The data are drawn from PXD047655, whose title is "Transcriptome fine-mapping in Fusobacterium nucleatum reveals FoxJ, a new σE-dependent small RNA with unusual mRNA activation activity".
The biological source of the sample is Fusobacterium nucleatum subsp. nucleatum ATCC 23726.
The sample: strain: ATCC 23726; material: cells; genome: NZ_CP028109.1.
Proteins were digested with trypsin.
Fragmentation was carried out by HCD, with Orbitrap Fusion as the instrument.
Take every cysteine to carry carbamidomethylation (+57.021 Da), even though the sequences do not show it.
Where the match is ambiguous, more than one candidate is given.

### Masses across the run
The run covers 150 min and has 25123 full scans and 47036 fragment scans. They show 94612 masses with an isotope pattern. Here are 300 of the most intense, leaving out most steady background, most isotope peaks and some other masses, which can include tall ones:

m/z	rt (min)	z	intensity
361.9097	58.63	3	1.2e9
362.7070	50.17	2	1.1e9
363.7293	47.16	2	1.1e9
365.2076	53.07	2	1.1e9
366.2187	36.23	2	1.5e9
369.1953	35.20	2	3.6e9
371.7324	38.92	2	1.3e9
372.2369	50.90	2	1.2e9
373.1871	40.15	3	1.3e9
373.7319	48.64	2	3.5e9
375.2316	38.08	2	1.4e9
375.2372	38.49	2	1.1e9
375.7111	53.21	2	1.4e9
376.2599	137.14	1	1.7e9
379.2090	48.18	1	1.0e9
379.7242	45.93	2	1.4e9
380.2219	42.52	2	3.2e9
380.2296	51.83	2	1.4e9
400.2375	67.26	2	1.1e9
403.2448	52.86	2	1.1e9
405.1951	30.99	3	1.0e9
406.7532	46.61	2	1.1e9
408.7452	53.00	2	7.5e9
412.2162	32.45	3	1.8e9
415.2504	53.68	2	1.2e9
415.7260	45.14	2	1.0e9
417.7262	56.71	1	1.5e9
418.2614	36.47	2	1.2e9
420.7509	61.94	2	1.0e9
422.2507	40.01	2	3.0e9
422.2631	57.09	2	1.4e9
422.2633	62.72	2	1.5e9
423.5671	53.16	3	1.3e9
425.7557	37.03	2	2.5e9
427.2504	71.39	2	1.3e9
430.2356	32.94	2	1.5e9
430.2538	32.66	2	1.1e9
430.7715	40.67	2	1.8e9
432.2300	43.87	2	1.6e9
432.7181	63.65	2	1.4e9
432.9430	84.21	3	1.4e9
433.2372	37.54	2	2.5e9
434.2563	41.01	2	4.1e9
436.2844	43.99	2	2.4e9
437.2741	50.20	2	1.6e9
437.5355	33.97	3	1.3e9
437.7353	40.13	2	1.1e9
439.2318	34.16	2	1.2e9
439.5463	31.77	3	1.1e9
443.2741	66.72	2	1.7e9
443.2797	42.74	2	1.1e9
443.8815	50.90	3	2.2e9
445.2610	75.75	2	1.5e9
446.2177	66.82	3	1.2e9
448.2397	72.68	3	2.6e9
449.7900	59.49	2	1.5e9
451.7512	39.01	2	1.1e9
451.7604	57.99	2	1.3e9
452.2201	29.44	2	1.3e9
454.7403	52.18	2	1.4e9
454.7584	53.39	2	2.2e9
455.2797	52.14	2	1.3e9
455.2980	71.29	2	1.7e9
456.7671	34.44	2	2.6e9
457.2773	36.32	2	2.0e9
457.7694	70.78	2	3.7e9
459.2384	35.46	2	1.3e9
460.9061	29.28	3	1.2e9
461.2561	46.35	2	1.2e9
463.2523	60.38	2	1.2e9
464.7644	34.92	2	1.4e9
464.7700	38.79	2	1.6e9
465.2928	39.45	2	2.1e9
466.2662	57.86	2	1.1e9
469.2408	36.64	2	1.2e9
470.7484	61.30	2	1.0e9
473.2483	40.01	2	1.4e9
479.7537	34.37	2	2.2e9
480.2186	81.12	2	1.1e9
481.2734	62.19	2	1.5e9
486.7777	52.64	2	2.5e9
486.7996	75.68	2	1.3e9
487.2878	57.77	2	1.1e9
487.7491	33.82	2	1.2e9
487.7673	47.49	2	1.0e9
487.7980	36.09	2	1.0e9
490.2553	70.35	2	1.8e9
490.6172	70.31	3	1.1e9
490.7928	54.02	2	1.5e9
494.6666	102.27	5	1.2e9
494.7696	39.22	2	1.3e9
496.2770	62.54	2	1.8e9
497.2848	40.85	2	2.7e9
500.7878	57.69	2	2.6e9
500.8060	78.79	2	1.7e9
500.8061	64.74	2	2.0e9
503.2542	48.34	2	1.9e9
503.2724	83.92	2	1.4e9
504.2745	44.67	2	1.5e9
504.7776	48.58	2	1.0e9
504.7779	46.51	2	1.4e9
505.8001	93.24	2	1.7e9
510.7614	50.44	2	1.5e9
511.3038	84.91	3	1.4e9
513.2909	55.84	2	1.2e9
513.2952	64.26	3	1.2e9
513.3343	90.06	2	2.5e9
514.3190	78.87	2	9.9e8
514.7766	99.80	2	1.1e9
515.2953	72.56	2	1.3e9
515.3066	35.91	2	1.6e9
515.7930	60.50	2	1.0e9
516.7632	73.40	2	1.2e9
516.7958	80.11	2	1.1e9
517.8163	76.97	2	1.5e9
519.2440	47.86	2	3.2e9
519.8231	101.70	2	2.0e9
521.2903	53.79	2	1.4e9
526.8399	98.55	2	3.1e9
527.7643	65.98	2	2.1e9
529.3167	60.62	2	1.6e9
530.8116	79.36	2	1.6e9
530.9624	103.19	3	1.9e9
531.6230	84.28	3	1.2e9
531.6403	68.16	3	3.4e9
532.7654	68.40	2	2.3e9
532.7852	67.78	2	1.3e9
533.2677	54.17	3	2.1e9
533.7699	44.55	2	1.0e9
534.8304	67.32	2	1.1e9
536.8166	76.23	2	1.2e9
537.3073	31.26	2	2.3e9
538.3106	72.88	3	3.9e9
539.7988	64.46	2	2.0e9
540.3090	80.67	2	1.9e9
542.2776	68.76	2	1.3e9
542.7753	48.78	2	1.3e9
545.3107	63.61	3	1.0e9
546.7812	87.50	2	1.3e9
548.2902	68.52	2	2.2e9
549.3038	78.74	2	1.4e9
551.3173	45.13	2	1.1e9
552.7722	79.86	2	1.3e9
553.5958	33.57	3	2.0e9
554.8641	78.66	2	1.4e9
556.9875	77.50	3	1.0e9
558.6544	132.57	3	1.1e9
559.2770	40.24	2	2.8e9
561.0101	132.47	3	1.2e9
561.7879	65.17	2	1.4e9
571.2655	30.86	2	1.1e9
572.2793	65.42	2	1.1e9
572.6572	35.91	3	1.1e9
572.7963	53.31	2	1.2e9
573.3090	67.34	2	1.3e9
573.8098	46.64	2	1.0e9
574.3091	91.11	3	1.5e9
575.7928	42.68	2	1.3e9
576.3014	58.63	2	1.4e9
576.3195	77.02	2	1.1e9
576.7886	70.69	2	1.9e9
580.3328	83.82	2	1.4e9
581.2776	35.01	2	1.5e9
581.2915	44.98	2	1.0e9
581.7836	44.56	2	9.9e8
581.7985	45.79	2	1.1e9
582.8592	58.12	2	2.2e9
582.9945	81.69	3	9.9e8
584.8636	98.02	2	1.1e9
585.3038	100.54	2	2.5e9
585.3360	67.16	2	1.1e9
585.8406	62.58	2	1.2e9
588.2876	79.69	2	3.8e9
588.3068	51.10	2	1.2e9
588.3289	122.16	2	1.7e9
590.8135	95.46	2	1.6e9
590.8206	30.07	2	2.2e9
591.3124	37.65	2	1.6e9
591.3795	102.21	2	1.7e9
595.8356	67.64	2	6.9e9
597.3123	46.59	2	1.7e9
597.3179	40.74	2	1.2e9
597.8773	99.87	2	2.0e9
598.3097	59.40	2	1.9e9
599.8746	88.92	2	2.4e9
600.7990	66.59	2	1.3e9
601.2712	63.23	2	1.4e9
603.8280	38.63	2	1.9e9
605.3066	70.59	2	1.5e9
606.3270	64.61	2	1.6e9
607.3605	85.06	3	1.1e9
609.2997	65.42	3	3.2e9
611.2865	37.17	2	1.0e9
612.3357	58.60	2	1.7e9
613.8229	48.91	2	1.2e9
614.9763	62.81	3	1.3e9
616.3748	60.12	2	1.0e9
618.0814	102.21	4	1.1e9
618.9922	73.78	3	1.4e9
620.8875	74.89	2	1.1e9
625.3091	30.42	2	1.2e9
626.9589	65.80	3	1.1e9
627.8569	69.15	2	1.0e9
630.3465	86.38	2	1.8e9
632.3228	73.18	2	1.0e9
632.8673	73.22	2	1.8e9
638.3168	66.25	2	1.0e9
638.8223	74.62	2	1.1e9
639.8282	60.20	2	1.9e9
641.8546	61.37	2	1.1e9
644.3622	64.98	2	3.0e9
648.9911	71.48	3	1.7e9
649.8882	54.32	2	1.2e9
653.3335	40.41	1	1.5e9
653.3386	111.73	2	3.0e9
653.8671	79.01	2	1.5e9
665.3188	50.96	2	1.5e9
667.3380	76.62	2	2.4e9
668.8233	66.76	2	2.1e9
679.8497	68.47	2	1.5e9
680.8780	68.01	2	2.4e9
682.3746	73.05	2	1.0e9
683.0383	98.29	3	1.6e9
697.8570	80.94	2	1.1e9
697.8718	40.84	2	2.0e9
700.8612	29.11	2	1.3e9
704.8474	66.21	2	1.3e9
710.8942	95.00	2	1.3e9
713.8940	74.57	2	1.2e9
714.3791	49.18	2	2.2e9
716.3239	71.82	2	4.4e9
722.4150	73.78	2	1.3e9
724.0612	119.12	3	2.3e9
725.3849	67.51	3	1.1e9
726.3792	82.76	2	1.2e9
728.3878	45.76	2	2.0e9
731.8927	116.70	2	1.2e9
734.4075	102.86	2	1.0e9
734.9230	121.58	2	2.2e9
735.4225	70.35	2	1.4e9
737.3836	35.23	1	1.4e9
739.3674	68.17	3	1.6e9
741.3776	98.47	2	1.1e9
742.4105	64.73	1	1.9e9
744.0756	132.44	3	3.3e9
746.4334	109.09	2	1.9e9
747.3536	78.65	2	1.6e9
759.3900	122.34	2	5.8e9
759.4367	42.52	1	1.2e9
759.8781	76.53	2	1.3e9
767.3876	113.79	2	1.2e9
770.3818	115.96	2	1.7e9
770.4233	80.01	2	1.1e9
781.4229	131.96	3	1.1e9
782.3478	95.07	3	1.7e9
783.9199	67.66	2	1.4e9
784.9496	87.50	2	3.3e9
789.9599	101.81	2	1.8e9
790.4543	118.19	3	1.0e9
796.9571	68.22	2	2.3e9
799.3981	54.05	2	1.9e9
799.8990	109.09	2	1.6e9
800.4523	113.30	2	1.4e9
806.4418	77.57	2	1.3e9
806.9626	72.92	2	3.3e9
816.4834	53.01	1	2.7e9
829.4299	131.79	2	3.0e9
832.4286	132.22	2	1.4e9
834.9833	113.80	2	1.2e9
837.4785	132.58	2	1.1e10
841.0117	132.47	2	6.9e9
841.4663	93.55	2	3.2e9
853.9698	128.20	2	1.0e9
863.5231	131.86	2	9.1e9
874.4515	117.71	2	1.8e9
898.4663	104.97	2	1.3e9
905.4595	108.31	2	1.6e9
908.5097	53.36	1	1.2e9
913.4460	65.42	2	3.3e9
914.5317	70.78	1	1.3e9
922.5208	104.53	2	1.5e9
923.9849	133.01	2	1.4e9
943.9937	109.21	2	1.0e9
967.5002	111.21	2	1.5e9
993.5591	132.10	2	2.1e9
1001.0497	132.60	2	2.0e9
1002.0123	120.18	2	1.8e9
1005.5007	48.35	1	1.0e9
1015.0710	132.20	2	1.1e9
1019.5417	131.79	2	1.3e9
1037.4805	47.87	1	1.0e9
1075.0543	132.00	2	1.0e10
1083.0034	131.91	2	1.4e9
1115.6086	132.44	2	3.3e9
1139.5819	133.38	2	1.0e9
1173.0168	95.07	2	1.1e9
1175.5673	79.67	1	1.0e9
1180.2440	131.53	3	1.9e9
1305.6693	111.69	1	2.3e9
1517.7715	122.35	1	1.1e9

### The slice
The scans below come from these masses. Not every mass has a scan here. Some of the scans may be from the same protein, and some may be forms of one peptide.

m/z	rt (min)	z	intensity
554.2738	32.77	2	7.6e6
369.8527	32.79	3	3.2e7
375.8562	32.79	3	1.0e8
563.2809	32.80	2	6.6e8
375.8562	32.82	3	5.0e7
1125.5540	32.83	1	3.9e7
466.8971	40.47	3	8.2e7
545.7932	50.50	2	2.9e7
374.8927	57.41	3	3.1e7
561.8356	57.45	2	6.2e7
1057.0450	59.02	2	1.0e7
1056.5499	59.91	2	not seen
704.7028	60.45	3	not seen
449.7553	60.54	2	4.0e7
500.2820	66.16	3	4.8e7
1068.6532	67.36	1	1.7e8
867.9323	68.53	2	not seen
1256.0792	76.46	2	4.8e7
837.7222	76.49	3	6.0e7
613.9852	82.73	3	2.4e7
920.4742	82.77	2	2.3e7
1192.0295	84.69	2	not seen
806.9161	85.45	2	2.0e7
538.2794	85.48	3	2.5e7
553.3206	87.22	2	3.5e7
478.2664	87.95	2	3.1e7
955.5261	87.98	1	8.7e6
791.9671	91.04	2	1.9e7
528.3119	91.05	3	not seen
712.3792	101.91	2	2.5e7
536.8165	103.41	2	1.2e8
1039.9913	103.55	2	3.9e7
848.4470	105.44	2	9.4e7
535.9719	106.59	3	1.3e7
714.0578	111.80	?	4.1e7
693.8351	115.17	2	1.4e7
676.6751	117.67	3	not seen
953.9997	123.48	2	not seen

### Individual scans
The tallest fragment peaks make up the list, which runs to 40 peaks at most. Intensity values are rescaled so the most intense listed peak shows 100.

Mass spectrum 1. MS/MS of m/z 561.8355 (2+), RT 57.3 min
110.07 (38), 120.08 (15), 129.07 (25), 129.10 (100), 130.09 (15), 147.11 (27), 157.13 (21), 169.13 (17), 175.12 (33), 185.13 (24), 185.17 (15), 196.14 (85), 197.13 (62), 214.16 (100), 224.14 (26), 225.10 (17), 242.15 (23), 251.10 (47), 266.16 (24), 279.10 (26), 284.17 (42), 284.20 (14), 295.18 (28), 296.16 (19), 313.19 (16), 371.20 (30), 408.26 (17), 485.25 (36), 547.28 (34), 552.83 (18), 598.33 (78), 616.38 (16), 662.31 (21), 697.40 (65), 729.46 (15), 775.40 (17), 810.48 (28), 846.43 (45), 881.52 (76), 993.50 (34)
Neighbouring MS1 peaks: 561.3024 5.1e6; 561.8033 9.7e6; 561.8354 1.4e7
Plausible peptides:
- QIALVLNSHK (99%)
Protein: Hydrolase, alpha/beta domain protein (HMPREF0397_0645, D5RBR0)
Annotation: 147.11: y1, 284.17: y2, 371.20: y3, 485.25: y4, 598.33: y5, 697.40: y6, 810.48: y7, 881.52: y8, 242.15: b2, 313.19: b3, 129.10: y1-H2O, 130.09: y1-NH3, 266.16: y2-H2O, 224.14: b2-H2O, 295.18: b3-H2O, 296.16: b3-NH3, 408.26: b4-H2O, 214.16: a2, 552.83: prec-H2O 2+, 157.13: internal IA-CO, 185.13: internal IA, 225.10: internal SH, 284.20: internal ALV, 110.07: imm H
Further peaks fit a co-eluting peptide: KFALDAVSDR (2+, m/z 561.30): 175.12: y1, 547.28: y5, 662.31: y6, 775.40: y7, 846.43: y8, 993.50: y9

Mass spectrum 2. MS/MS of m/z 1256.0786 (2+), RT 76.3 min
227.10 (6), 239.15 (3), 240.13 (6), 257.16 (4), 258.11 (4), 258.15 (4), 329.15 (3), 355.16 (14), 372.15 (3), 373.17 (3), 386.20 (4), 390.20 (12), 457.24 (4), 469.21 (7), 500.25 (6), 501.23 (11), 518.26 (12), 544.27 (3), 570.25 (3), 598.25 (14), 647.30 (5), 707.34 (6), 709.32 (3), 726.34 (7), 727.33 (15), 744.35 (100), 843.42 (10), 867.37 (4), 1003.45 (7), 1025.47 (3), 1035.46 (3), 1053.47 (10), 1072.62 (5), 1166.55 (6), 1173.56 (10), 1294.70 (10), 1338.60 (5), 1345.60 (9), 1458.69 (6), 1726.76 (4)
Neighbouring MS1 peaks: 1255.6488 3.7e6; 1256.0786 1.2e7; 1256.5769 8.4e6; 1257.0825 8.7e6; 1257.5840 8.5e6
Plausible peptides:
- KQEASYCSVLGDGLCVPEQNEK (99%)
Protein: Ion-translocating oxidoreductase complex subunit B (rnfB, D5RF75)
Annotation: 390.20: y3, 518.26: y4, 647.30: y5, 744.35: y6, 843.42: y7, 1003.45: y8, 1173.56: y10, 1345.60: y12, 1458.69: y13, 257.16: b2, 386.20: b3, 457.24: b4, 544.27: b5, 707.34: b6, 867.37: b7, 1053.47: b9, 1166.55: b10, 1338.60: b12, 258.15: y2-H2O, 373.17: y3-NH3, 500.25: y4-H2O, 501.23: y4-NH3, 726.34: y6-H2O, 727.33: y6-NH3, 239.15: b2-H2O, 240.13: b2-NH3, 1035.46: b9-H2O, 1025.47: a9, 227.10: internal PE, 258.11: internal QE, 329.15: internal QEA, 355.16: internal PEQ, 372.15: internal EQN, 469.21: internal PEQN, 598.25: internal PEQNE

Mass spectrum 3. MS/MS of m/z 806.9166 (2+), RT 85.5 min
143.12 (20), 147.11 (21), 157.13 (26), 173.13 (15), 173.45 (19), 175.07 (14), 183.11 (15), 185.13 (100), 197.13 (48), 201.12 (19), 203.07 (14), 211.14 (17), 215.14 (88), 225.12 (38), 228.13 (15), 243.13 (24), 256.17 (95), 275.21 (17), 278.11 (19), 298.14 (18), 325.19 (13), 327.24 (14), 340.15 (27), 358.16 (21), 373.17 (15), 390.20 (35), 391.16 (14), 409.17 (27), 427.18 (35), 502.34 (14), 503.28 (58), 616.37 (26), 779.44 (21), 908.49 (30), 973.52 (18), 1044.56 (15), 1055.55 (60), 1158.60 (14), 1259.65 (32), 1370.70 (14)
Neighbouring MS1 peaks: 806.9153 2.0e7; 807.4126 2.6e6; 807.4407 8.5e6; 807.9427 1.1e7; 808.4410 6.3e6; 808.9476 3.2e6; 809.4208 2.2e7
Plausible peptides:
- ELDSLFENYNLKK (99%)
Protein: Hydrolase, alpha/beta domain protein (HMPREF0397_0645, D5RBR0)
Annotation: 147.11: y1, 275.21: y2, 502.34: y4, 779.44: y6, 908.49: y7, 1055.55: y8, 1370.70: y11, 243.13: b2, 358.16: b3, 225.12: b2-H2O, 340.15: b3-H2O, 427.18: b4-H2O, 215.14: a2, 391.16: internal FEN
Further peaks fit a co-eluting peptide: IAAVTNADELILNEK (2+, m/z 807.44): 185.13: b2, 256.17: b3, 390.20: y3, 503.28: y4, 616.37: y5, 973.52: y8, 1044.56: y9, 1158.60: y10, 1259.65: y11

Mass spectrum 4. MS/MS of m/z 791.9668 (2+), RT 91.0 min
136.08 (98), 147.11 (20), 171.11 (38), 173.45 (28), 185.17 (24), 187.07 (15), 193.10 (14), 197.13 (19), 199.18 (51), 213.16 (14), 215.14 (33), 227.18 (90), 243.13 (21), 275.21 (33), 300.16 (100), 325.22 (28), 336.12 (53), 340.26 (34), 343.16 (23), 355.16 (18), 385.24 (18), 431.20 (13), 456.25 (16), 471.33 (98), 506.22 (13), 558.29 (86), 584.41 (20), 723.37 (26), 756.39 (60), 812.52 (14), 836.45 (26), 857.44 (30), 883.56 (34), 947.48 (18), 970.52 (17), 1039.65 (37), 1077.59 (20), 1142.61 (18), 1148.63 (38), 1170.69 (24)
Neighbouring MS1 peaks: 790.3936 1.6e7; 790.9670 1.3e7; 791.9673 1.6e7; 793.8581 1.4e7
Plausible peptides:
- IGEIMGVAVEIPVKK (99%)
Protein: Ion-translocating oxidoreductase complex subunit B (rnfB, D5RF75)
Annotation: 147.11: y1, 275.21: y2, 471.33: y4, 584.41: y5, 812.52: y7, 883.56: y8, 1039.65: y10, 1170.69: y11, 171.11: b2, 300.16: b3, 325.22: internal PVK, 431.20: internal GEIM
Further peaks fit a co-eluting peptide: DGYVALQLGFDEKK (2+, m/z 791.91): 336.12: b3, 506.22: b5, 723.37: y6, 836.45: y7, 1077.59: y9, 1148.63: y10

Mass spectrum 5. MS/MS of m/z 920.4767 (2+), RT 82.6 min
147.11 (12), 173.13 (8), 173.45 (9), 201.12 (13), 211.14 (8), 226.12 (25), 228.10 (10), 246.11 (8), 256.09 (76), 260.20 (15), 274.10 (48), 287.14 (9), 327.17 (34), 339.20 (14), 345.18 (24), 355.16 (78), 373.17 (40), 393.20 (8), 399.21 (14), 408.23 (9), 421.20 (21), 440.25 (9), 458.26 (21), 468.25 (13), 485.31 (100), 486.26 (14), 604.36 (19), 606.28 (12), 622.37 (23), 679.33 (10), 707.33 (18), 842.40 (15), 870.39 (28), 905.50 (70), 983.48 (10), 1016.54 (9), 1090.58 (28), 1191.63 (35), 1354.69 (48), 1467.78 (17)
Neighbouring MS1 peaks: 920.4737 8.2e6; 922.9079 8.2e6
Plausible peptides:
- N[Deamidated]GTVIYTGQPWHPQLK (98%)
Protein: Hydrolase, alpha/beta domain protein (HMPREF0397_0645, D5RBR0)
Annotation: 147.11: y1, 260.20: y2, 485.31: y4, 622.37: y5, 905.50: y7, 1090.58: y9, 1191.63: y10, 1354.69: y11, 1467.78: y12, 274.10: b3, 373.17: b4, 486.26: b5, 1016.54: y8-NH3, 256.09: b3-H2O, 355.16: b4-H2O, 468.25: b5-H2O, 246.11: a3, 345.18: a4, 458.26: a5, 173.13: internal TV-CO, 201.12: internal TV, 226.12: internal QP, 287.14: internal TGQ, 339.20: internal PQL, 421.20: internal PWH

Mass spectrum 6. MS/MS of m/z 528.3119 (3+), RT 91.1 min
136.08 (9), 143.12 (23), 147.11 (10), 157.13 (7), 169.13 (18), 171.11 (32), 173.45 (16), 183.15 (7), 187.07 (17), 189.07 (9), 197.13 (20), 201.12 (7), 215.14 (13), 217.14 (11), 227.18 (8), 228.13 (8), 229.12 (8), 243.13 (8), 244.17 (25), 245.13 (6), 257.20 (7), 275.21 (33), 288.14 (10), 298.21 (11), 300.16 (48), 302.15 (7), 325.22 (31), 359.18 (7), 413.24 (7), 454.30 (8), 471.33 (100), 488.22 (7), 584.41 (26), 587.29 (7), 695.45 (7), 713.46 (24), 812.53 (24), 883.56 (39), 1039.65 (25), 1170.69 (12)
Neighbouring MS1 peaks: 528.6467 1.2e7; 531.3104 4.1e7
Same neutral mass as scan 4, in a different charge state and at about the same time. Shared peaks include that scan's y1, y2, y4, y5, y7, y8, y10 and y11.
Plausible peptides:
- IGEIMGVAVEIPVKK (99%)
Protein: Ion-translocating oxidoreductase complex subunit B (rnfB, D5RF75)
Annotation: 147.11: y1, 275.21: y2, 471.33: y4, 584.41: y5, 713.46: y6, 812.53: y7, 883.56: y8, 1039.65: y10, 1170.69: y11, 171.11: b2, 300.16: b3, 413.24: b4, 257.20: y2-H2O, 454.30: y4-NH3, 695.45: y6-H2O, 143.12: a2, 169.13: internal PV-CO, 187.07: internal GE, 189.07: internal MG, 197.13: internal PV, 201.12: internal VE-CO, 215.14: internal EI-CO, 217.14: internal IM-CO, 228.13: internal GVA, 229.12: internal VE, 243.13: internal EI, 245.13: internal IM, 288.14: internal MGV, 302.15: internal IMG, 325.22: internal PVK, 359.18: internal MGVA

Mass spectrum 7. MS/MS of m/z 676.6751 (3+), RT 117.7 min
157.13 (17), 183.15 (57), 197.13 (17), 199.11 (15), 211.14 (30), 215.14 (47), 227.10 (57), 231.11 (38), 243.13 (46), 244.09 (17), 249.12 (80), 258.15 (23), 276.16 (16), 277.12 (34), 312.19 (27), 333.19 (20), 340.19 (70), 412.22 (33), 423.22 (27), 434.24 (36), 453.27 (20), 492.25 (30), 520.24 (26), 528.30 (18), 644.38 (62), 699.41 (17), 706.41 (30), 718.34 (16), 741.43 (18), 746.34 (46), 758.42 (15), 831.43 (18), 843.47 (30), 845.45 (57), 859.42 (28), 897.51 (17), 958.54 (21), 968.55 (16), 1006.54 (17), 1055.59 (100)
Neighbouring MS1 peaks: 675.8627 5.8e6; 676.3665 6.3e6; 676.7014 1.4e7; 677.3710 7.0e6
Plausible peptides:
- EFIELENFYHGIIFEK (90%)
Protein: Hydrolase, alpha/beta domain protein (HMPREF0397_0645, D5RBR0)
Annotation: 276.16: y2, 423.22: y3, 706.41: y6, 843.47: y7, 1006.54: y8, 277.12: b2, 258.15: y2-H2O, 249.12: a2

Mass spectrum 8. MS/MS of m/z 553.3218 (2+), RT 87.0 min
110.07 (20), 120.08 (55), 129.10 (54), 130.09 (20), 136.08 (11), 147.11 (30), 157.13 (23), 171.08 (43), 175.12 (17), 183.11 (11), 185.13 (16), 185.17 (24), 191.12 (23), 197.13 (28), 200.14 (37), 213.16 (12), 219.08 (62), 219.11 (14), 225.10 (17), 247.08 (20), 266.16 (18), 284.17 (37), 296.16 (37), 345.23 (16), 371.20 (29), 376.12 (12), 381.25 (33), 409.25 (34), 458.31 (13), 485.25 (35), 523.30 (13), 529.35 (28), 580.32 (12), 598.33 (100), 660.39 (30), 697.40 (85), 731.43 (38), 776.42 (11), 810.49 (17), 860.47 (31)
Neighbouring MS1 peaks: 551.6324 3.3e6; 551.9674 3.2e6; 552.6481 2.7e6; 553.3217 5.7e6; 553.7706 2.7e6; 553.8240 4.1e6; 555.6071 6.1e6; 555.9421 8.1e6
Compared with scan 1, this peptide measures about 17.03 Da lighter. The peaks in common include scan 1's y1, y2, y3, y4, y5, y6 and y7. Shifted by that mass: that scan's b3 to 296.16.
Plausible peptides:
- [Gln->pyro-Glu]-QIALVLNSHK (99%)
Protein: Hydrolase, alpha/beta domain protein (HMPREF0397_0645, D5RBR0)
Annotation: 147.11: y1, 284.17: y2, 371.20: y3, 485.25: y4, 598.33: y5, 697.40: y6, 810.49: y7, 296.16: b3, 409.25: b4, 129.10: y1-H2O, 130.09: y1-NH3, 266.16: y2-H2O, 580.32: y5-H2O, 197.13: a2, 381.25: a4, 157.13: internal IA-CO, 185.13: internal IA, 185.17: internal LV-CO, 213.16: internal LV, 225.10: internal SH, 110.07: imm H
Further peaks fit a co-eluting peptide: DMEAMAIGLR (2+, m/z 553.77): 175.12: y1, 247.08: b2, 345.23: y3, 376.12: b3, 458.31: y4, 529.35: y5, 660.39: y6, 731.43: y7, 860.47: y8

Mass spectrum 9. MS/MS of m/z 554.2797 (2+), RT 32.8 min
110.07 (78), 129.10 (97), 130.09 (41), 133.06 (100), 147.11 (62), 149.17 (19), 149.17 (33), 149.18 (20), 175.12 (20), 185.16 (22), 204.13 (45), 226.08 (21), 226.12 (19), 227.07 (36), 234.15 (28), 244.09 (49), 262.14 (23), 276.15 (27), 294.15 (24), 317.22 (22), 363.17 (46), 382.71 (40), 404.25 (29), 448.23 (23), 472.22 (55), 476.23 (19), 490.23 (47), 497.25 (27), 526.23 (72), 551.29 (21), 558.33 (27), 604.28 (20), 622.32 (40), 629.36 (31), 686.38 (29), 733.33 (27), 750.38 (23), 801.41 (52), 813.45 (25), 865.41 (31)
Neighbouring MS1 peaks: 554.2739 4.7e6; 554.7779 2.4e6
Plausible peptides:
- [Gln->pyro-Glu]-QNLHQEIDK (85%)
Protein: a variant or close relative of Ion-translocating oxidoreductase complex subunit B (rnfB, D5RF75)
Annotation: 147.11: y1, 262.14: y2, 226.08: b2, 476.23: b4, 604.28: b5, 733.33: b6, 129.10: y1-H2O, 130.09: y1-NH3, 448.23: a4, 110.07: imm H

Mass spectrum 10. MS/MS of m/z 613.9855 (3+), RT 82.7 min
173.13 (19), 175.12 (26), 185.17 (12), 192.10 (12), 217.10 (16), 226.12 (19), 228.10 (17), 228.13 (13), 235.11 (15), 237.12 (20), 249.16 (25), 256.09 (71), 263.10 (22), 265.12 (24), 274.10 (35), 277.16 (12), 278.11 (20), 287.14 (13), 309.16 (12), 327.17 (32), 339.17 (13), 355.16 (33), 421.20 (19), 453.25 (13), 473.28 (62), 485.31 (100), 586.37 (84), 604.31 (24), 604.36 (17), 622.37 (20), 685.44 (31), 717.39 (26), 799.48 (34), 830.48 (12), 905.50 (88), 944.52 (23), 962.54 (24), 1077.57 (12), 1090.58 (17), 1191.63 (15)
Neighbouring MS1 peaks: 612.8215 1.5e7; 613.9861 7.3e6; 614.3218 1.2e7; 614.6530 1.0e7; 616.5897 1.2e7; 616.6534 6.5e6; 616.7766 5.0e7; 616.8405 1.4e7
Same neutral mass as scan 5, at another charge and at about the same time. Recurring here: that scan's b3, y4, y5, y7, y9 and y10.
Plausible peptides:
- N[Deamidated]GTVIYTGQPWHPQLK (90%)
Protein: Hydrolase, alpha/beta domain protein (HMPREF0397_0645, D5RBR0)
Annotation: 485.31: y4, 622.37: y5, 905.50: y7, 453.25: y7 2+, 1090.58: y9, 1191.63: y10, 274.10: b3, 256.09: b3-H2O, 355.16: b4-H2O, 287.14: internal TGQ, 421.20: internal PWH

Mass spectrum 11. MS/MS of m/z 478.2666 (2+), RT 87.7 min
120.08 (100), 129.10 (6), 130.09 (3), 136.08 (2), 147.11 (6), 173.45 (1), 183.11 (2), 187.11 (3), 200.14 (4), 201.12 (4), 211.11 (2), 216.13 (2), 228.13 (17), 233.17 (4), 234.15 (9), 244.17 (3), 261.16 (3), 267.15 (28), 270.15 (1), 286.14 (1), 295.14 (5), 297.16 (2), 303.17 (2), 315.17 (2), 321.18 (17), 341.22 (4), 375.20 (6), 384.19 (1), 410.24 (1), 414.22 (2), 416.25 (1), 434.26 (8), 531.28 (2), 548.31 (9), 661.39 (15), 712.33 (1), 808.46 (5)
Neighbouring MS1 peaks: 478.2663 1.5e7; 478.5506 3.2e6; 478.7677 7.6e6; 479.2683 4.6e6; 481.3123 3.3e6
Plausible peptides:
- FFLNLSSK (99%)
Protein: Hydrolase, alpha/beta domain protein (HMPREF0397_0645, D5RBR0)
Annotation: 147.11: y1, 234.15: y2, 321.18: y3, 434.26: y4, 548.31: y5, 661.39: y6, 808.46: y7, 295.14: b2, 129.10: y1-H2O, 130.09: y1-NH3, 216.13: y2-H2O, 303.17: y3-H2O, 416.25: y4-H2O, 531.28: y5-NH3, 267.15: a2, 183.11: internal LS-H2O, 200.14: internal LN-CO, 201.12: internal LS, 228.13: internal LN, 233.17: internal FL-CO, 261.16: internal FL, 297.16: internal NLS-H2O, 315.17: internal NLS, 341.22: internal LNL, 375.20: internal FLN, 120.08: imm F

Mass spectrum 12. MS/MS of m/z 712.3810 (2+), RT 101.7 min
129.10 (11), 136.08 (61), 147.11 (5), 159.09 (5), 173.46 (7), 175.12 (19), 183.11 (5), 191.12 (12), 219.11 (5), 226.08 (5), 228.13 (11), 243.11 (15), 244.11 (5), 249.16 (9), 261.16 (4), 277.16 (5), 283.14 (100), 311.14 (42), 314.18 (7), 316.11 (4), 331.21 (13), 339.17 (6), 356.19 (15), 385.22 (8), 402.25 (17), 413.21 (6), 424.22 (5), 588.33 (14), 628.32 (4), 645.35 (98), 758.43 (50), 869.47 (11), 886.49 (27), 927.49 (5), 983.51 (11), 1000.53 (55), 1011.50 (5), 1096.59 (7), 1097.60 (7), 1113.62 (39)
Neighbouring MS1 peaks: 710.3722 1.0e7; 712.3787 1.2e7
Plausible peptides:
- FYLNQIGWAGVR (99%)
Protein: Hydrolase, alpha/beta domain protein (HMPREF0397_0645, D5RBR0)
Annotation: 175.12: y1, 331.21: y3, 402.25: y4, 588.33: y5, 645.35: y6, 758.43: y7, 886.49: y8, 1000.53: y9, 1113.62: y10, 311.14: b2, 424.22: b3, 314.18: y3-NH3, 385.22: y4-NH3, 628.32: y6-NH3, 869.47: y8-NH3, 983.51: y9-NH3, 1096.59: y10-NH3, 283.14: a2, 228.13: internal LN, 243.11: internal NQ, 244.11: internal GW, 249.16: internal YL-CO, 277.16: internal YL, 356.19: internal LNQ, 413.21: internal NQIG, 136.08: imm Y, 159.09: imm W, 1097.60: y10-NH3 M+1

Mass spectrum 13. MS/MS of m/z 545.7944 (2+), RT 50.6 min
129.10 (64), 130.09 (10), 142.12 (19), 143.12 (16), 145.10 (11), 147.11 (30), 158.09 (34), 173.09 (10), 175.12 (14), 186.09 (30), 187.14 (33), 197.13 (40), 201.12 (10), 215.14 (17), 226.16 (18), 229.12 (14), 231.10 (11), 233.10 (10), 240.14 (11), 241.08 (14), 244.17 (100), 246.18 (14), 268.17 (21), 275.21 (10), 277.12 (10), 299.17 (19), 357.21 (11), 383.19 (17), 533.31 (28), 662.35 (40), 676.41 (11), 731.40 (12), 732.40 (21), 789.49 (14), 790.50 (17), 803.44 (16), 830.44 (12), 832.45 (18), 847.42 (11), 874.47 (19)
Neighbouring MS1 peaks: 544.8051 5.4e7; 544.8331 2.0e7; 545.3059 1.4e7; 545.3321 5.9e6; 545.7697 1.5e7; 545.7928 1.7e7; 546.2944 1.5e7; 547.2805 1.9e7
Plausible peptides:
- KFEVEVDPK (90%)
Protein: Ion-translocating oxidoreductase complex subunit B (rnfB, D5RF75)
Annotation: 147.11: y1, 244.17: y2, 732.40: b6, 847.42: b7, 129.10: y1-H2O, 130.09: y1-NH3, 226.16: y2-H2O

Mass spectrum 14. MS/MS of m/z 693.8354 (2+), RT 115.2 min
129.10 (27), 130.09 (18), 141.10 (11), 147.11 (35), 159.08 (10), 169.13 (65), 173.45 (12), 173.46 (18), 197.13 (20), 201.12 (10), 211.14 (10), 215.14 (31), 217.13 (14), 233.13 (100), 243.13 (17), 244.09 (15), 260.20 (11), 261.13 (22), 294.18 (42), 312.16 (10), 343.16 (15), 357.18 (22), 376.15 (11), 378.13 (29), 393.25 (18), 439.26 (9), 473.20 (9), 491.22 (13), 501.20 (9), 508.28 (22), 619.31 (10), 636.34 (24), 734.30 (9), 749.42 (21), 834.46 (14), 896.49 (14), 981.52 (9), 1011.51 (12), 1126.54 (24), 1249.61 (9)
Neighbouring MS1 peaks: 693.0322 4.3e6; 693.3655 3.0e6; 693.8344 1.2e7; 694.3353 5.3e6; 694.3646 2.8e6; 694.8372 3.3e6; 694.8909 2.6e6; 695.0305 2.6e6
Plausible peptides:
- M[Oxidation]LDDFIQDVFK (99%)
Protein: Hydrolase, alpha/beta domain protein (HMPREF0397_0645, D5RBR0)
Annotation: 147.11: y1, 294.18: y2, 393.25: y3, 508.28: y4, 636.34: y5, 749.42: y6, 896.49: y7, 1011.51: y8, 1126.54: y9, 261.13: b2, 376.15: b3, 129.10: y1-H2O, 130.09: y1-NH3, 619.31: y5-NH3, 197.13: b2-CH4SO, 312.16: b3-CH4SO, 233.13: a2, 244.09: internal QD, 343.16: internal QDV, 357.18: internal IQD, 378.13: internal DDF, 491.22: internal LDDF

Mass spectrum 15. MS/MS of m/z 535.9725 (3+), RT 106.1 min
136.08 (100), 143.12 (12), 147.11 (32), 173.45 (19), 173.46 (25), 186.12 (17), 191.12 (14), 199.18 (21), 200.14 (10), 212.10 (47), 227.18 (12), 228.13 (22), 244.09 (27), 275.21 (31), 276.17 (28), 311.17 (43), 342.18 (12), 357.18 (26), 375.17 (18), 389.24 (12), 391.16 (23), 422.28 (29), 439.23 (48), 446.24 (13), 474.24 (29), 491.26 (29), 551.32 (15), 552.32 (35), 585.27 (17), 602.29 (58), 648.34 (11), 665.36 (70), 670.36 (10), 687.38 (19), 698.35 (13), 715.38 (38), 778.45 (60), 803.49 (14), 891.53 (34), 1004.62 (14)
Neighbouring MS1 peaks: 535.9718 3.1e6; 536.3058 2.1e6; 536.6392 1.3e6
Plausible peptides:
- YPNVQILINEFKK (98%)
Protein: Hydrolase, alpha/beta domain protein (HMPREF0397_0645, D5RBR0)
Annotation: 147.11: y1, 275.21: y2, 422.28: y3, 551.32: y4, 665.36: y5, 778.45: y6, 891.53: y7, 1004.62: y8, 375.17: b3, 474.24: b4, 602.29: b5, 715.38: b6, 648.34: y5-NH3, 585.27: b5-NH3, 698.35: b6-NH3, 446.24: a4, 687.38: a6, 199.18: internal IL-CO, 200.14: internal VQ-CO, 212.10: internal PN, 227.18: internal IL, 228.13: internal VQ, 244.09: internal NE, 276.17: internal FK, 311.17: internal PNV, 342.18: internal NVQ, 357.18: internal INE, 391.16: internal NEF, 439.23: internal PNVQ, 552.32: internal PNVQI, 136.08: imm Y

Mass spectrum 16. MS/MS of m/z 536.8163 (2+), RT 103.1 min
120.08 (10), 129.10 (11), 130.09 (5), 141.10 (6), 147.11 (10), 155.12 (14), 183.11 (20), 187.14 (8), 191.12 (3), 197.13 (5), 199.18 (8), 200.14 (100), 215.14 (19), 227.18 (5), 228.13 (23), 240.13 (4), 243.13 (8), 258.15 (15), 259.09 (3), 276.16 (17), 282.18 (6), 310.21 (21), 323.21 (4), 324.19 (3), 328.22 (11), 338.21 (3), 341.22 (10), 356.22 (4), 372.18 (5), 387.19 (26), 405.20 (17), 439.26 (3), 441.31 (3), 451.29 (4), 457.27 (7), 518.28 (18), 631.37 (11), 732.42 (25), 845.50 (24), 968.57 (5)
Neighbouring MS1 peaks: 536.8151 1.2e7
Plausible peptides:
- NLLTLIEEK (98%)
Protein: Hydrolase, alpha/beta domain protein (HMPREF0397_0645, D5RBR0)
Annotation: 147.11: y1, 276.16: y2, 405.20: y3, 518.28: y4, 631.37: y5, 732.42: y6, 845.50: y7, 228.13: b2, 341.22: b3, 129.10: y1-H2O, 130.09: y1-NH3, 258.15: y2-H2O, 387.19: y3-H2O, 323.21: b3-H2O, 324.19: b3-NH3, 200.14: a2, 187.14: internal LT-CO, 197.13: internal LT-H2O, 199.18: internal LL-CO, 215.14: internal LT, 227.18: internal LL, 243.13: internal IE, 259.09: internal EE, 310.21: internal LLT-H2O, 328.22: internal LLT, 338.21: internal LIE-H2O, 356.22: internal LIE, 372.18: internal IEE, 441.31: internal LLTL, 457.27: internal TLIE

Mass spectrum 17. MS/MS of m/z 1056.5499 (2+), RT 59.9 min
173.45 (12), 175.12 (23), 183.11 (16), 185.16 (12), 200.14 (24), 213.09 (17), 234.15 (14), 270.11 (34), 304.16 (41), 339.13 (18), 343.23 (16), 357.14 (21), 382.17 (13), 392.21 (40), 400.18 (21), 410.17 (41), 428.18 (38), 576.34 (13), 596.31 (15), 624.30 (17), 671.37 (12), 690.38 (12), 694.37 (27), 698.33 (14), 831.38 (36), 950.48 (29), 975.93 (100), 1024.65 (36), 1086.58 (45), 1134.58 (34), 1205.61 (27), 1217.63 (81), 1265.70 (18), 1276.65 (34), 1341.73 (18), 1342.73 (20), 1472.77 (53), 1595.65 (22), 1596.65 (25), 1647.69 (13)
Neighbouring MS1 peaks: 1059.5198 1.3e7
Plausible peptides:
- IVPDGSAPVAAGTTNANAISASK (90%)
Protein: Ion-translocating oxidoreductase complex subunit B (rnfB, D5RF75)
Annotation: 234.15: y2, 392.21: y4, 576.34: y6, 690.38: y7, 1134.58: y12, 1205.61: y13, 1276.65: y14, 1472.77: y16, 950.48: y21 2+, 185.16: a2, 270.11: internal PDG, 357.14: internal PDGS, 428.18: internal PDGSA

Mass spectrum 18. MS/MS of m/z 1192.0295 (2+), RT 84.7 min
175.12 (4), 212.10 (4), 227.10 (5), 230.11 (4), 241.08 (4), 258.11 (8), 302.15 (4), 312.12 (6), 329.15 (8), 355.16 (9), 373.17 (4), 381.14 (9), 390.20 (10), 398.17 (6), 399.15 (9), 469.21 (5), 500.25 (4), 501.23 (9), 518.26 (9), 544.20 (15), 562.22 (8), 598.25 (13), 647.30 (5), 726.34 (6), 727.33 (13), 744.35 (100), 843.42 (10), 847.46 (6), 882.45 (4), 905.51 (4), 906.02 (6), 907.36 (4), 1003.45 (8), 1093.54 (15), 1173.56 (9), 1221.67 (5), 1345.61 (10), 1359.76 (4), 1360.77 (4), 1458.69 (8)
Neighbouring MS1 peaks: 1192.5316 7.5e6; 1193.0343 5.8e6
Relative to scan 2, the neutral mass is about 128.10 Da lighter. The peaks in common include scan 2's y4, y5, y6, y7, y8, y10, y12 and y13. Shifted by that mass: scan 2's b3 to 258.11 (b2 here), b4 to 329.15 (b3 here).
Plausible peptides:
- QEASYCSVLGDGLCVPEQNEK (99%)
Protein: Ion-translocating oxidoreductase complex subunit B (rnfB, D5RF75)
Annotation: 390.20: y3, 518.26: y4, 647.30: y5, 744.35: y6, 843.42: y7, 1003.45: y8, 1173.56: y10, 1345.61: y12, 1458.69: y13, 258.11: b2, 329.15: b3, 373.17: y3-NH3, 500.25: y4-H2O, 501.23: y4-NH3, 726.34: y6-H2O, 727.33: y6-NH3, 241.08: b2-NH3, 312.12: b3-NH3, 398.17: b4-H2O, 399.15: b4-NH3, 562.22: b5-NH3, 907.36: b8-H2O, 230.11: a2, 227.10: internal PE, 355.16: internal PEQ, 469.21: internal PEQN, 598.25: internal PEQNE

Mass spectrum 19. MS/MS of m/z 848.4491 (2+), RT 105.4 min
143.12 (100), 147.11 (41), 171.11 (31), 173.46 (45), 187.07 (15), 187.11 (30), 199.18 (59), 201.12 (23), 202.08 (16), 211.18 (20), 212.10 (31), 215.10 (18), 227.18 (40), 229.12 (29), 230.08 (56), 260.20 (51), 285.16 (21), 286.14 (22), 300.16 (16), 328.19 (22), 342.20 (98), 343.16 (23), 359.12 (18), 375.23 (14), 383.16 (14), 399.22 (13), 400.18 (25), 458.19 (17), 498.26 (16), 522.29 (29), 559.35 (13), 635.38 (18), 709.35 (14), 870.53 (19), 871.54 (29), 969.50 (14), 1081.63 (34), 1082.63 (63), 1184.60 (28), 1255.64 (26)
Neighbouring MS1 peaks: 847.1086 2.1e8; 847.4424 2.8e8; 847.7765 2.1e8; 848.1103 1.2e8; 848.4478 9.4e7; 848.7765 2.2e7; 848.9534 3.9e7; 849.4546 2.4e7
Plausible peptides:
- ILDVAGGTGNYLFDIK (99%)
Protein: Hydrolase, alpha/beta domain protein (HMPREF0397_0645, D5RBR0)
Annotation: 147.11: y1, 260.20: y2, 375.23: y3, 522.29: y4, 635.38: y5, 969.50: y8, 1184.60: y11, 1255.64: y12, 227.18: b2, 342.20: b3, 199.18: a2, 285.16: internal VAGG, 286.14: internal DVA, 328.19: internal LDV, 343.16: internal DVAG, 399.22: internal LDVA

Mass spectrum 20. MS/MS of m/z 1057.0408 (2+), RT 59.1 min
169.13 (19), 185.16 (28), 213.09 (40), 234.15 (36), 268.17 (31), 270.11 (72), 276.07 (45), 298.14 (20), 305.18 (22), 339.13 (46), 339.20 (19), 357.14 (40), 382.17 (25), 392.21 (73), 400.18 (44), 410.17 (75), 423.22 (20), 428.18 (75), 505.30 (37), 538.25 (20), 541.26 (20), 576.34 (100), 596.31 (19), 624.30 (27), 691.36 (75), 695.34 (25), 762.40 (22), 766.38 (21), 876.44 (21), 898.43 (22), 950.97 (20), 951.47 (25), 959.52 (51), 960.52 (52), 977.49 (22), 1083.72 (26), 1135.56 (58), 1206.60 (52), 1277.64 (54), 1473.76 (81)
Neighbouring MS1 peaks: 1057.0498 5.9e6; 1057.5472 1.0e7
Compared with scan 17, the neutral mass is about 0.98 Da heavier. Shared peaks include scan 17's y2, y4 and y6. Moved by the same mass: that scan's y7 to 691.36, y12 to 1135.56, y13 to 1206.60, y14 to 1277.64, y16 to 1473.76.
Plausible peptides:
- IVPDGSAPVAAGTTNAN[Deamidated]AISASK (99%)
Protein: Ion-translocating oxidoreductase complex subunit B (rnfB, D5RF75)
Annotation: 234.15: y2, 305.18: y3, 392.21: y4, 505.30: y5, 576.34: y6, 691.36: y7, 762.40: y8, 876.44: y9, 977.49: y10, 1135.56: y12, 1206.60: y13, 1277.64: y14, 1473.76: y16, 950.97: y21 2+, 960.52: b11-H2O, 185.16: a2, 213.09: internal PD, 268.17: internal APV, 270.11: internal PDG, 339.20: internal APVA, 357.14: internal PDGS, 428.18: internal PDGSA, 951.47: y21 2+ M+1

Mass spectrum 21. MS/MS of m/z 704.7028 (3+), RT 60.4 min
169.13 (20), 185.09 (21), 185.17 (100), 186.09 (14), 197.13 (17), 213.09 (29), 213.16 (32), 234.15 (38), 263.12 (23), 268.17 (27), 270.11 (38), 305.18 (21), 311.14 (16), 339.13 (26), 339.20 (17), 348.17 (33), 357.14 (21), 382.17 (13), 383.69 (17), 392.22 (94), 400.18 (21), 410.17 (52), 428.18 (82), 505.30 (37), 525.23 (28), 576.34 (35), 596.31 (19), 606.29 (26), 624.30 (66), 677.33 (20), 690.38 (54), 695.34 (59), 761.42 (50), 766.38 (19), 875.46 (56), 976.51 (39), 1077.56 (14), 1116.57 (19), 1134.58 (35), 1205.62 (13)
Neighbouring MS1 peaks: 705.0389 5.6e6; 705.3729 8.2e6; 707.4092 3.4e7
Same neutral mass as scan 17, at another charge. The peaks in common include that scan's y2, y4, y6, y7, y12 and y13.
Plausible peptides:
- IVPDGSAPVAAGTTNANAISASK (99%)
Protein: Ion-translocating oxidoreductase complex subunit B (rnfB, D5RF75)
Annotation: 234.15: y2, 305.18: y3, 392.22: y4, 505.30: y5, 576.34: y6, 690.38: y7, 761.42: y8, 875.46: y9, 976.51: y10, 1077.56: y11, 1134.58: y12, 1205.62: y13, 213.16: b2, 1116.57: y12-H2O, 185.17: a2, 169.13: internal VP-CO, 185.09: internal PD-CO, 186.09: internal NA, 197.13: internal VP, 213.09: internal PD, 268.17: internal APV, 270.11: internal PDG, 339.20: internal APVA, 357.14: internal PDGS, 428.18: internal PDGSA, 525.23: internal PDGSAP

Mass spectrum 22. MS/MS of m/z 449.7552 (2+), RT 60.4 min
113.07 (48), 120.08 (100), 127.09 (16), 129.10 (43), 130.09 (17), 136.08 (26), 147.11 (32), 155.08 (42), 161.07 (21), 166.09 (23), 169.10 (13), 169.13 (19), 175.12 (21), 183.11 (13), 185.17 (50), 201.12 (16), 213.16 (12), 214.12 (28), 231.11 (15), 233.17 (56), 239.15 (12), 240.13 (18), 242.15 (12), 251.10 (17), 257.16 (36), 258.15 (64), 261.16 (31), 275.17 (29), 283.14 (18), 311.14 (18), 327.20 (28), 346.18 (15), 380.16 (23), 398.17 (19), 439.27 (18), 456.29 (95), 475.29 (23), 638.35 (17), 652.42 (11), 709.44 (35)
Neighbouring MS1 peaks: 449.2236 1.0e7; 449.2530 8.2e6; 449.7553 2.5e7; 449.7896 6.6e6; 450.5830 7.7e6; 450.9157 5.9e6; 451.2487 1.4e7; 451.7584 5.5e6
Plausible peptides:
- IFYSIQK (95%)
Protein: Hydrolase, alpha/beta domain protein (HMPREF0397_0645, D5RBR0)
Annotation: 147.11: y1, 275.17: y2, 475.29: y4, 638.35: y5, 261.16: b2, 129.10: y1-H2O, 130.09: y1-NH3, 257.16: y2-H2O, 258.15: y2-NH3, 233.17: a2, 380.16: internal FYS-H2O, 398.17: internal FYS, 120.08: imm F, 136.08: imm Y

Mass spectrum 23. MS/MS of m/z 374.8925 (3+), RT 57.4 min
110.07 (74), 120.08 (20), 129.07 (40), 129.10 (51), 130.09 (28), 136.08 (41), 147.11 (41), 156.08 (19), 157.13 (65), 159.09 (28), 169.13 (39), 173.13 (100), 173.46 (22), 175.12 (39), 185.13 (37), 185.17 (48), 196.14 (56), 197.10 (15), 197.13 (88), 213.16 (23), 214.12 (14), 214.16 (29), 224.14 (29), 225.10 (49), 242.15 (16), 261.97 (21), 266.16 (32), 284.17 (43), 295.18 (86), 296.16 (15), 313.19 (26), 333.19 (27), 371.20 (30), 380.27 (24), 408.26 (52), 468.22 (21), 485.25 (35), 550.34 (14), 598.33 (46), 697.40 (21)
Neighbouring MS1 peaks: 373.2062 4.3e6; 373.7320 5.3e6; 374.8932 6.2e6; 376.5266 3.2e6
The same neutral mass as scan 1, in a different charge state and at about the same time. Shared peaks include scan 1's b2, b3, y1, y2, y3, y4, y5 and y6.
Plausible peptides:
- QIALVLNSHK (99%)
Protein: Hydrolase, alpha/beta domain protein (HMPREF0397_0645, D5RBR0)
Annotation: 147.11: y1, 284.17: y2, 371.20: y3, 485.25: y4, 598.33: y5, 697.40: y6, 242.15: b2, 313.19: b3, 129.10: y1-H2O, 130.09: y1-NH3, 266.16: y2-H2O, 468.22: y4-NH3, 224.14: b2-H2O, 295.18: b3-H2O, 296.16: b3-NH3, 408.26: b4-H2O, 214.16: a2, 110.07: imm H

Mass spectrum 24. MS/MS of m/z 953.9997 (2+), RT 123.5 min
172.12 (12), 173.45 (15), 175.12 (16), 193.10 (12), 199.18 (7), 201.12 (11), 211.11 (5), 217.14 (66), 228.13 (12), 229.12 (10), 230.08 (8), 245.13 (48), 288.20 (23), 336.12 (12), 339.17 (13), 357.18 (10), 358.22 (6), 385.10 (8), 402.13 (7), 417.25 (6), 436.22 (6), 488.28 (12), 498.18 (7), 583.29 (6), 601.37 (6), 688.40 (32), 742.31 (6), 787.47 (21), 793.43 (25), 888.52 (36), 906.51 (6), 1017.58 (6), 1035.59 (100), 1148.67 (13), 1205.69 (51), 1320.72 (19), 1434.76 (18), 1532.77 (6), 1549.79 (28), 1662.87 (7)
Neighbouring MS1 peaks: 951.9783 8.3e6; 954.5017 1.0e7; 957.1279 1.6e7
Plausible peptides:
- MLIDNDGIFTVSLAELR (99%)
Protein: Hydrolase, alpha/beta domain protein (HMPREF0397_0645, D5RBR0)
Annotation: 175.12: y1, 288.20: y2, 417.25: y3, 488.28: y4, 601.37: y5, 688.40: y6, 787.47: y7, 888.52: y8, 1035.59: y9, 1148.67: y10, 1205.69: y11, 1320.72: y12, 1434.76: y13, 1549.79: y14, 1662.87: y15, 245.13: b2, 358.22: b3, 1017.58: y9-H2O, 1532.77: y14-NH3, 742.31: b7-NH3, 217.14: a2, 201.12: internal TV, 229.12: internal ID, 230.08: internal DN, 402.13: internal DNDG

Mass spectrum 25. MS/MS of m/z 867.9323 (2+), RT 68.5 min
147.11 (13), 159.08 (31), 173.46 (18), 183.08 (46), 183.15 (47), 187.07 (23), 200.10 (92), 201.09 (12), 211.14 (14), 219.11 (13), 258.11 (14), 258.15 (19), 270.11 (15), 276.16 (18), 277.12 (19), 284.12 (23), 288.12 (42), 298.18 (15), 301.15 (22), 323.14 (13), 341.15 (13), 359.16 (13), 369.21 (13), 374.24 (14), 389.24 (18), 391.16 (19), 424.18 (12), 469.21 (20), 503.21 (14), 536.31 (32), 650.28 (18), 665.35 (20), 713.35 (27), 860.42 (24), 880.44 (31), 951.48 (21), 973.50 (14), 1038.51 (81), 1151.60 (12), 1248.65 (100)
Plausible peptides:
- AQTGEPISASQEFIEK (99%)
Protein: Ion-translocating oxidoreductase complex subunit B (rnfB, D5RF75)
Annotation: 147.11: y1, 276.16: y2, 389.24: y3, 536.31: y4, 665.35: y5, 880.44: y7, 951.48: y8, 1038.51: y9, 1151.60: y10, 1248.65: y11, 200.10: b2, 301.15: b3, 258.15: y2-H2O, 183.08: b2-NH3, 284.12: b3-NH3, 341.15: b4-NH3, 469.21: b5-H2O, 159.08: internal TG, 183.15: internal PI-CO, 187.07: internal GE, 211.14: internal PI, 258.11: internal QE, 270.11: internal TGE-H2O, 277.12: internal EF, 288.12: internal TGE, 298.18: internal PIS, 369.21: internal PISA

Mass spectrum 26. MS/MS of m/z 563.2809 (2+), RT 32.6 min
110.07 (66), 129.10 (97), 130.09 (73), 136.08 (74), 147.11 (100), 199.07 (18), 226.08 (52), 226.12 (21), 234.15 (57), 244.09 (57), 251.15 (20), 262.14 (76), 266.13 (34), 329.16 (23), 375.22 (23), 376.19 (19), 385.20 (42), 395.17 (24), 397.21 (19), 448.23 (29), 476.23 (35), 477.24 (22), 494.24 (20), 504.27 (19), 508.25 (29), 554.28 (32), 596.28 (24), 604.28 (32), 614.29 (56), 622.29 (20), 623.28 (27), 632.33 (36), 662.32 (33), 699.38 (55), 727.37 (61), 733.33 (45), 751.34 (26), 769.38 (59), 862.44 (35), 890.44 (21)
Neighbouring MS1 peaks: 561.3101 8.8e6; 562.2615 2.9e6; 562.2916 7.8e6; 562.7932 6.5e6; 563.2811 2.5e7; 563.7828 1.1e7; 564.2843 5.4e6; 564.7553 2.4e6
Plausible peptides:
- ENLHQEIDK (99%)
Protein: Ion-translocating oxidoreductase complex subunit B (rnfB, D5RF75)
Annotation: 147.11: y1, 262.14: y2, 375.22: y3, 504.27: y4, 632.33: y5, 769.38: y6, 385.20: y6 2+, 244.09: b2, 494.24: b4, 622.29: b5, 751.34: b6, 129.10: y1-H2O, 130.09: y1-NH3, 376.19: y6-H2O 2+, 226.08: b2-H2O, 476.23: b4-H2O, 604.28: b5-H2O, 733.33: b6-H2O, 554.28: prec-H2O 2+, 251.15: internal LH, 266.13: internal HQ, 395.17: internal HQE, 508.25: internal LHQE, 110.07: imm H

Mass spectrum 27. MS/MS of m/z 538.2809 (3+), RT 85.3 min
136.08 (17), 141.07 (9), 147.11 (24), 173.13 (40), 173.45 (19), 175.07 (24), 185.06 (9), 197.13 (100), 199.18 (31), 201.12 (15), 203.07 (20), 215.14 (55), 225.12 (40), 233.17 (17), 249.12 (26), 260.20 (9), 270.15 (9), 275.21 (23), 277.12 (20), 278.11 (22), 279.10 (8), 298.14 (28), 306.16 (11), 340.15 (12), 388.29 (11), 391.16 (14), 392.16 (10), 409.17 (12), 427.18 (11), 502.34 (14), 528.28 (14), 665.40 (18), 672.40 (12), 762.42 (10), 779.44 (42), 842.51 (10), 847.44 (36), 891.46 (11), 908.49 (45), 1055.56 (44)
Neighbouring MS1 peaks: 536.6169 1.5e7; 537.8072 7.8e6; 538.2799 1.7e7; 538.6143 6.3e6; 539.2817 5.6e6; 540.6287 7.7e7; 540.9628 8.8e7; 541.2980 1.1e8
Same neutral mass as scan 3, in a different charge state and at about the same time. The peaks in common include that scan's y1, y2, y4, y6, y7 and y8.
Plausible peptides:
- ELDSLFENYNLKK (99%)
Protein: Hydrolase, alpha/beta domain protein (HMPREF0397_0645, D5RBR0)
Annotation: 147.11: y1, 275.21: y2, 388.29: y3, 502.34: y4, 665.40: y5, 779.44: y6, 908.49: y7, 1055.56: y8, 528.28: y8 2+, 762.42: y6-NH3, 891.46: y7-NH3, 225.12: b2-H2O, 340.15: b3-H2O, 427.18: b4-H2O, 215.14: a2, 173.13: internal SL-CO, 175.07: internal DS-CO, 185.06: internal DS-H2O, 201.12: internal SL, 203.07: internal DS, 249.12: internal FE-CO, 277.12: internal FE, 278.11: internal NY, 391.16: internal FEN, 392.16: internal NYN, 136.08: imm Y

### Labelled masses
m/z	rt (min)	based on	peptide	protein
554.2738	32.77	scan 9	[Gln->pyro-Glu]-QNLHQEIDK	a variant or close relative of rnfB
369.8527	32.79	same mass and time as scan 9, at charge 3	[Gln->pyro-Glu]-QNLHQEIDK	a variant or close relative of rnfB
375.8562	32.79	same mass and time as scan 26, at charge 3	ENLHQEIDK	rnfB
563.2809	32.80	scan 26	ENLHQEIDK	rnfB
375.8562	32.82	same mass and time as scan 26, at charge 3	ENLHQEIDK	rnfB
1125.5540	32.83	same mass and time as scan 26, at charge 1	ENLHQEIDK	rnfB
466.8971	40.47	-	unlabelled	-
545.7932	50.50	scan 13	KFEVEVDPK	rnfB
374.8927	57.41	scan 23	QIALVLNSHK	Hydrolase, alpha/beta domain protein (D5RBR0)
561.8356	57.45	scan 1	QIALVLNSHK	Hydrolase, alpha/beta domain protein (D5RBR0)
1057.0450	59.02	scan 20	IVPDGSAPVAAGTTNAN[Deamidated]AISASK	rnfB
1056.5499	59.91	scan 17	IVPDGSAPVAAGTTNANAISASK	rnfB
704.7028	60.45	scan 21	IVPDGSAPVAAGTTNANAISASK	rnfB
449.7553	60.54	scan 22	IFYSIQK	Hydrolase, alpha/beta domain protein (D5RBR0)
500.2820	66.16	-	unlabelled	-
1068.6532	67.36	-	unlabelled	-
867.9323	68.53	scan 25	AQTGEPISASQEFIEK	rnfB
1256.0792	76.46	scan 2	KQEASYCSVLGDGLCVPEQNEK	rnfB
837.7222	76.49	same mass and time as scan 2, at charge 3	KQEASYCSVLGDGLCVPEQNEK	rnfB
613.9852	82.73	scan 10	N[Deamidated]GTVIYTGQPWHPQLK	Hydrolase, alpha/beta domain protein (D5RBR0)
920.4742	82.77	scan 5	N[Deamidated]GTVIYTGQPWHPQLK	Hydrolase, alpha/beta domain protein (D5RBR0)
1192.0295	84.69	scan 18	QEASYCSVLGDGLCVPEQNEK	rnfB
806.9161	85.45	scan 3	ELDSLFENYNLKK	Hydrolase, alpha/beta domain protein (D5RBR0)
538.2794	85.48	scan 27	ELDSLFENYNLKK	Hydrolase, alpha/beta domain protein (D5RBR0)
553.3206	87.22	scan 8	[Gln->pyro-Glu]-QIALVLNSHK	Hydrolase, alpha/beta domain protein (D5RBR0)
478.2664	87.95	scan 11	FFLNLSSK	Hydrolase, alpha/beta domain protein (D5RBR0)
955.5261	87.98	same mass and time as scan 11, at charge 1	FFLNLSSK	Hydrolase, alpha/beta domain protein (D5RBR0)
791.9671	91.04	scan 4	IGEIMGVAVEIPVKK	rnfB
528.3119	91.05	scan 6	IGEIMGVAVEIPVKK	rnfB
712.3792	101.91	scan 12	FYLNQIGWAGVR	Hydrolase, alpha/beta domain protein (D5RBR0)
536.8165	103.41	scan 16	NLLTLIEEK	Hydrolase, alpha/beta domain protein (D5RBR0)
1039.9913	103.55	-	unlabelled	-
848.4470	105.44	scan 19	ILDVAGGTGNYLFDIK	Hydrolase, alpha/beta domain protein (D5RBR0)
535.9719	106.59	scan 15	YPNVQILINEFKK	Hydrolase, alpha/beta domain protein (D5RBR0)
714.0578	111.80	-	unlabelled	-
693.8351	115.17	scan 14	M[Oxidation]LDDFIQDVFK	Hydrolase, alpha/beta domain protein (D5RBR0)
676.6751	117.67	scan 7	EFIELENFYHGIIFEK	Hydrolase, alpha/beta domain protein (D5RBR0)
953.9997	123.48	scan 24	MLIDNDGIFTVSLAELR	Hydrolase, alpha/beta domain protein (D5RBR0)

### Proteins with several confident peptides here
- Scans 1, 3, 5, 7, 8, 10, 11, 12, 14, 15, 16, 19, 22, 23, 24 and 27: 12 peptides of Hydrolase, alpha/beta domain protein (HMPREF0397_0645, D5RBR0). These scans cover residues 231-238, 241-256, 264-274, 306-312, 360-371, 376-384, 395-410, 413-425, 495-520, 535-547 and 550-566 of its 566 residues.
- Scans 2, 4, 6, 9, 13, 17, 18, 20, 21, 25 and 26: 8 peptides of Ion-translocating oxidoreductase complex subunit B (rnfB, D5RF75) or of its close relatives.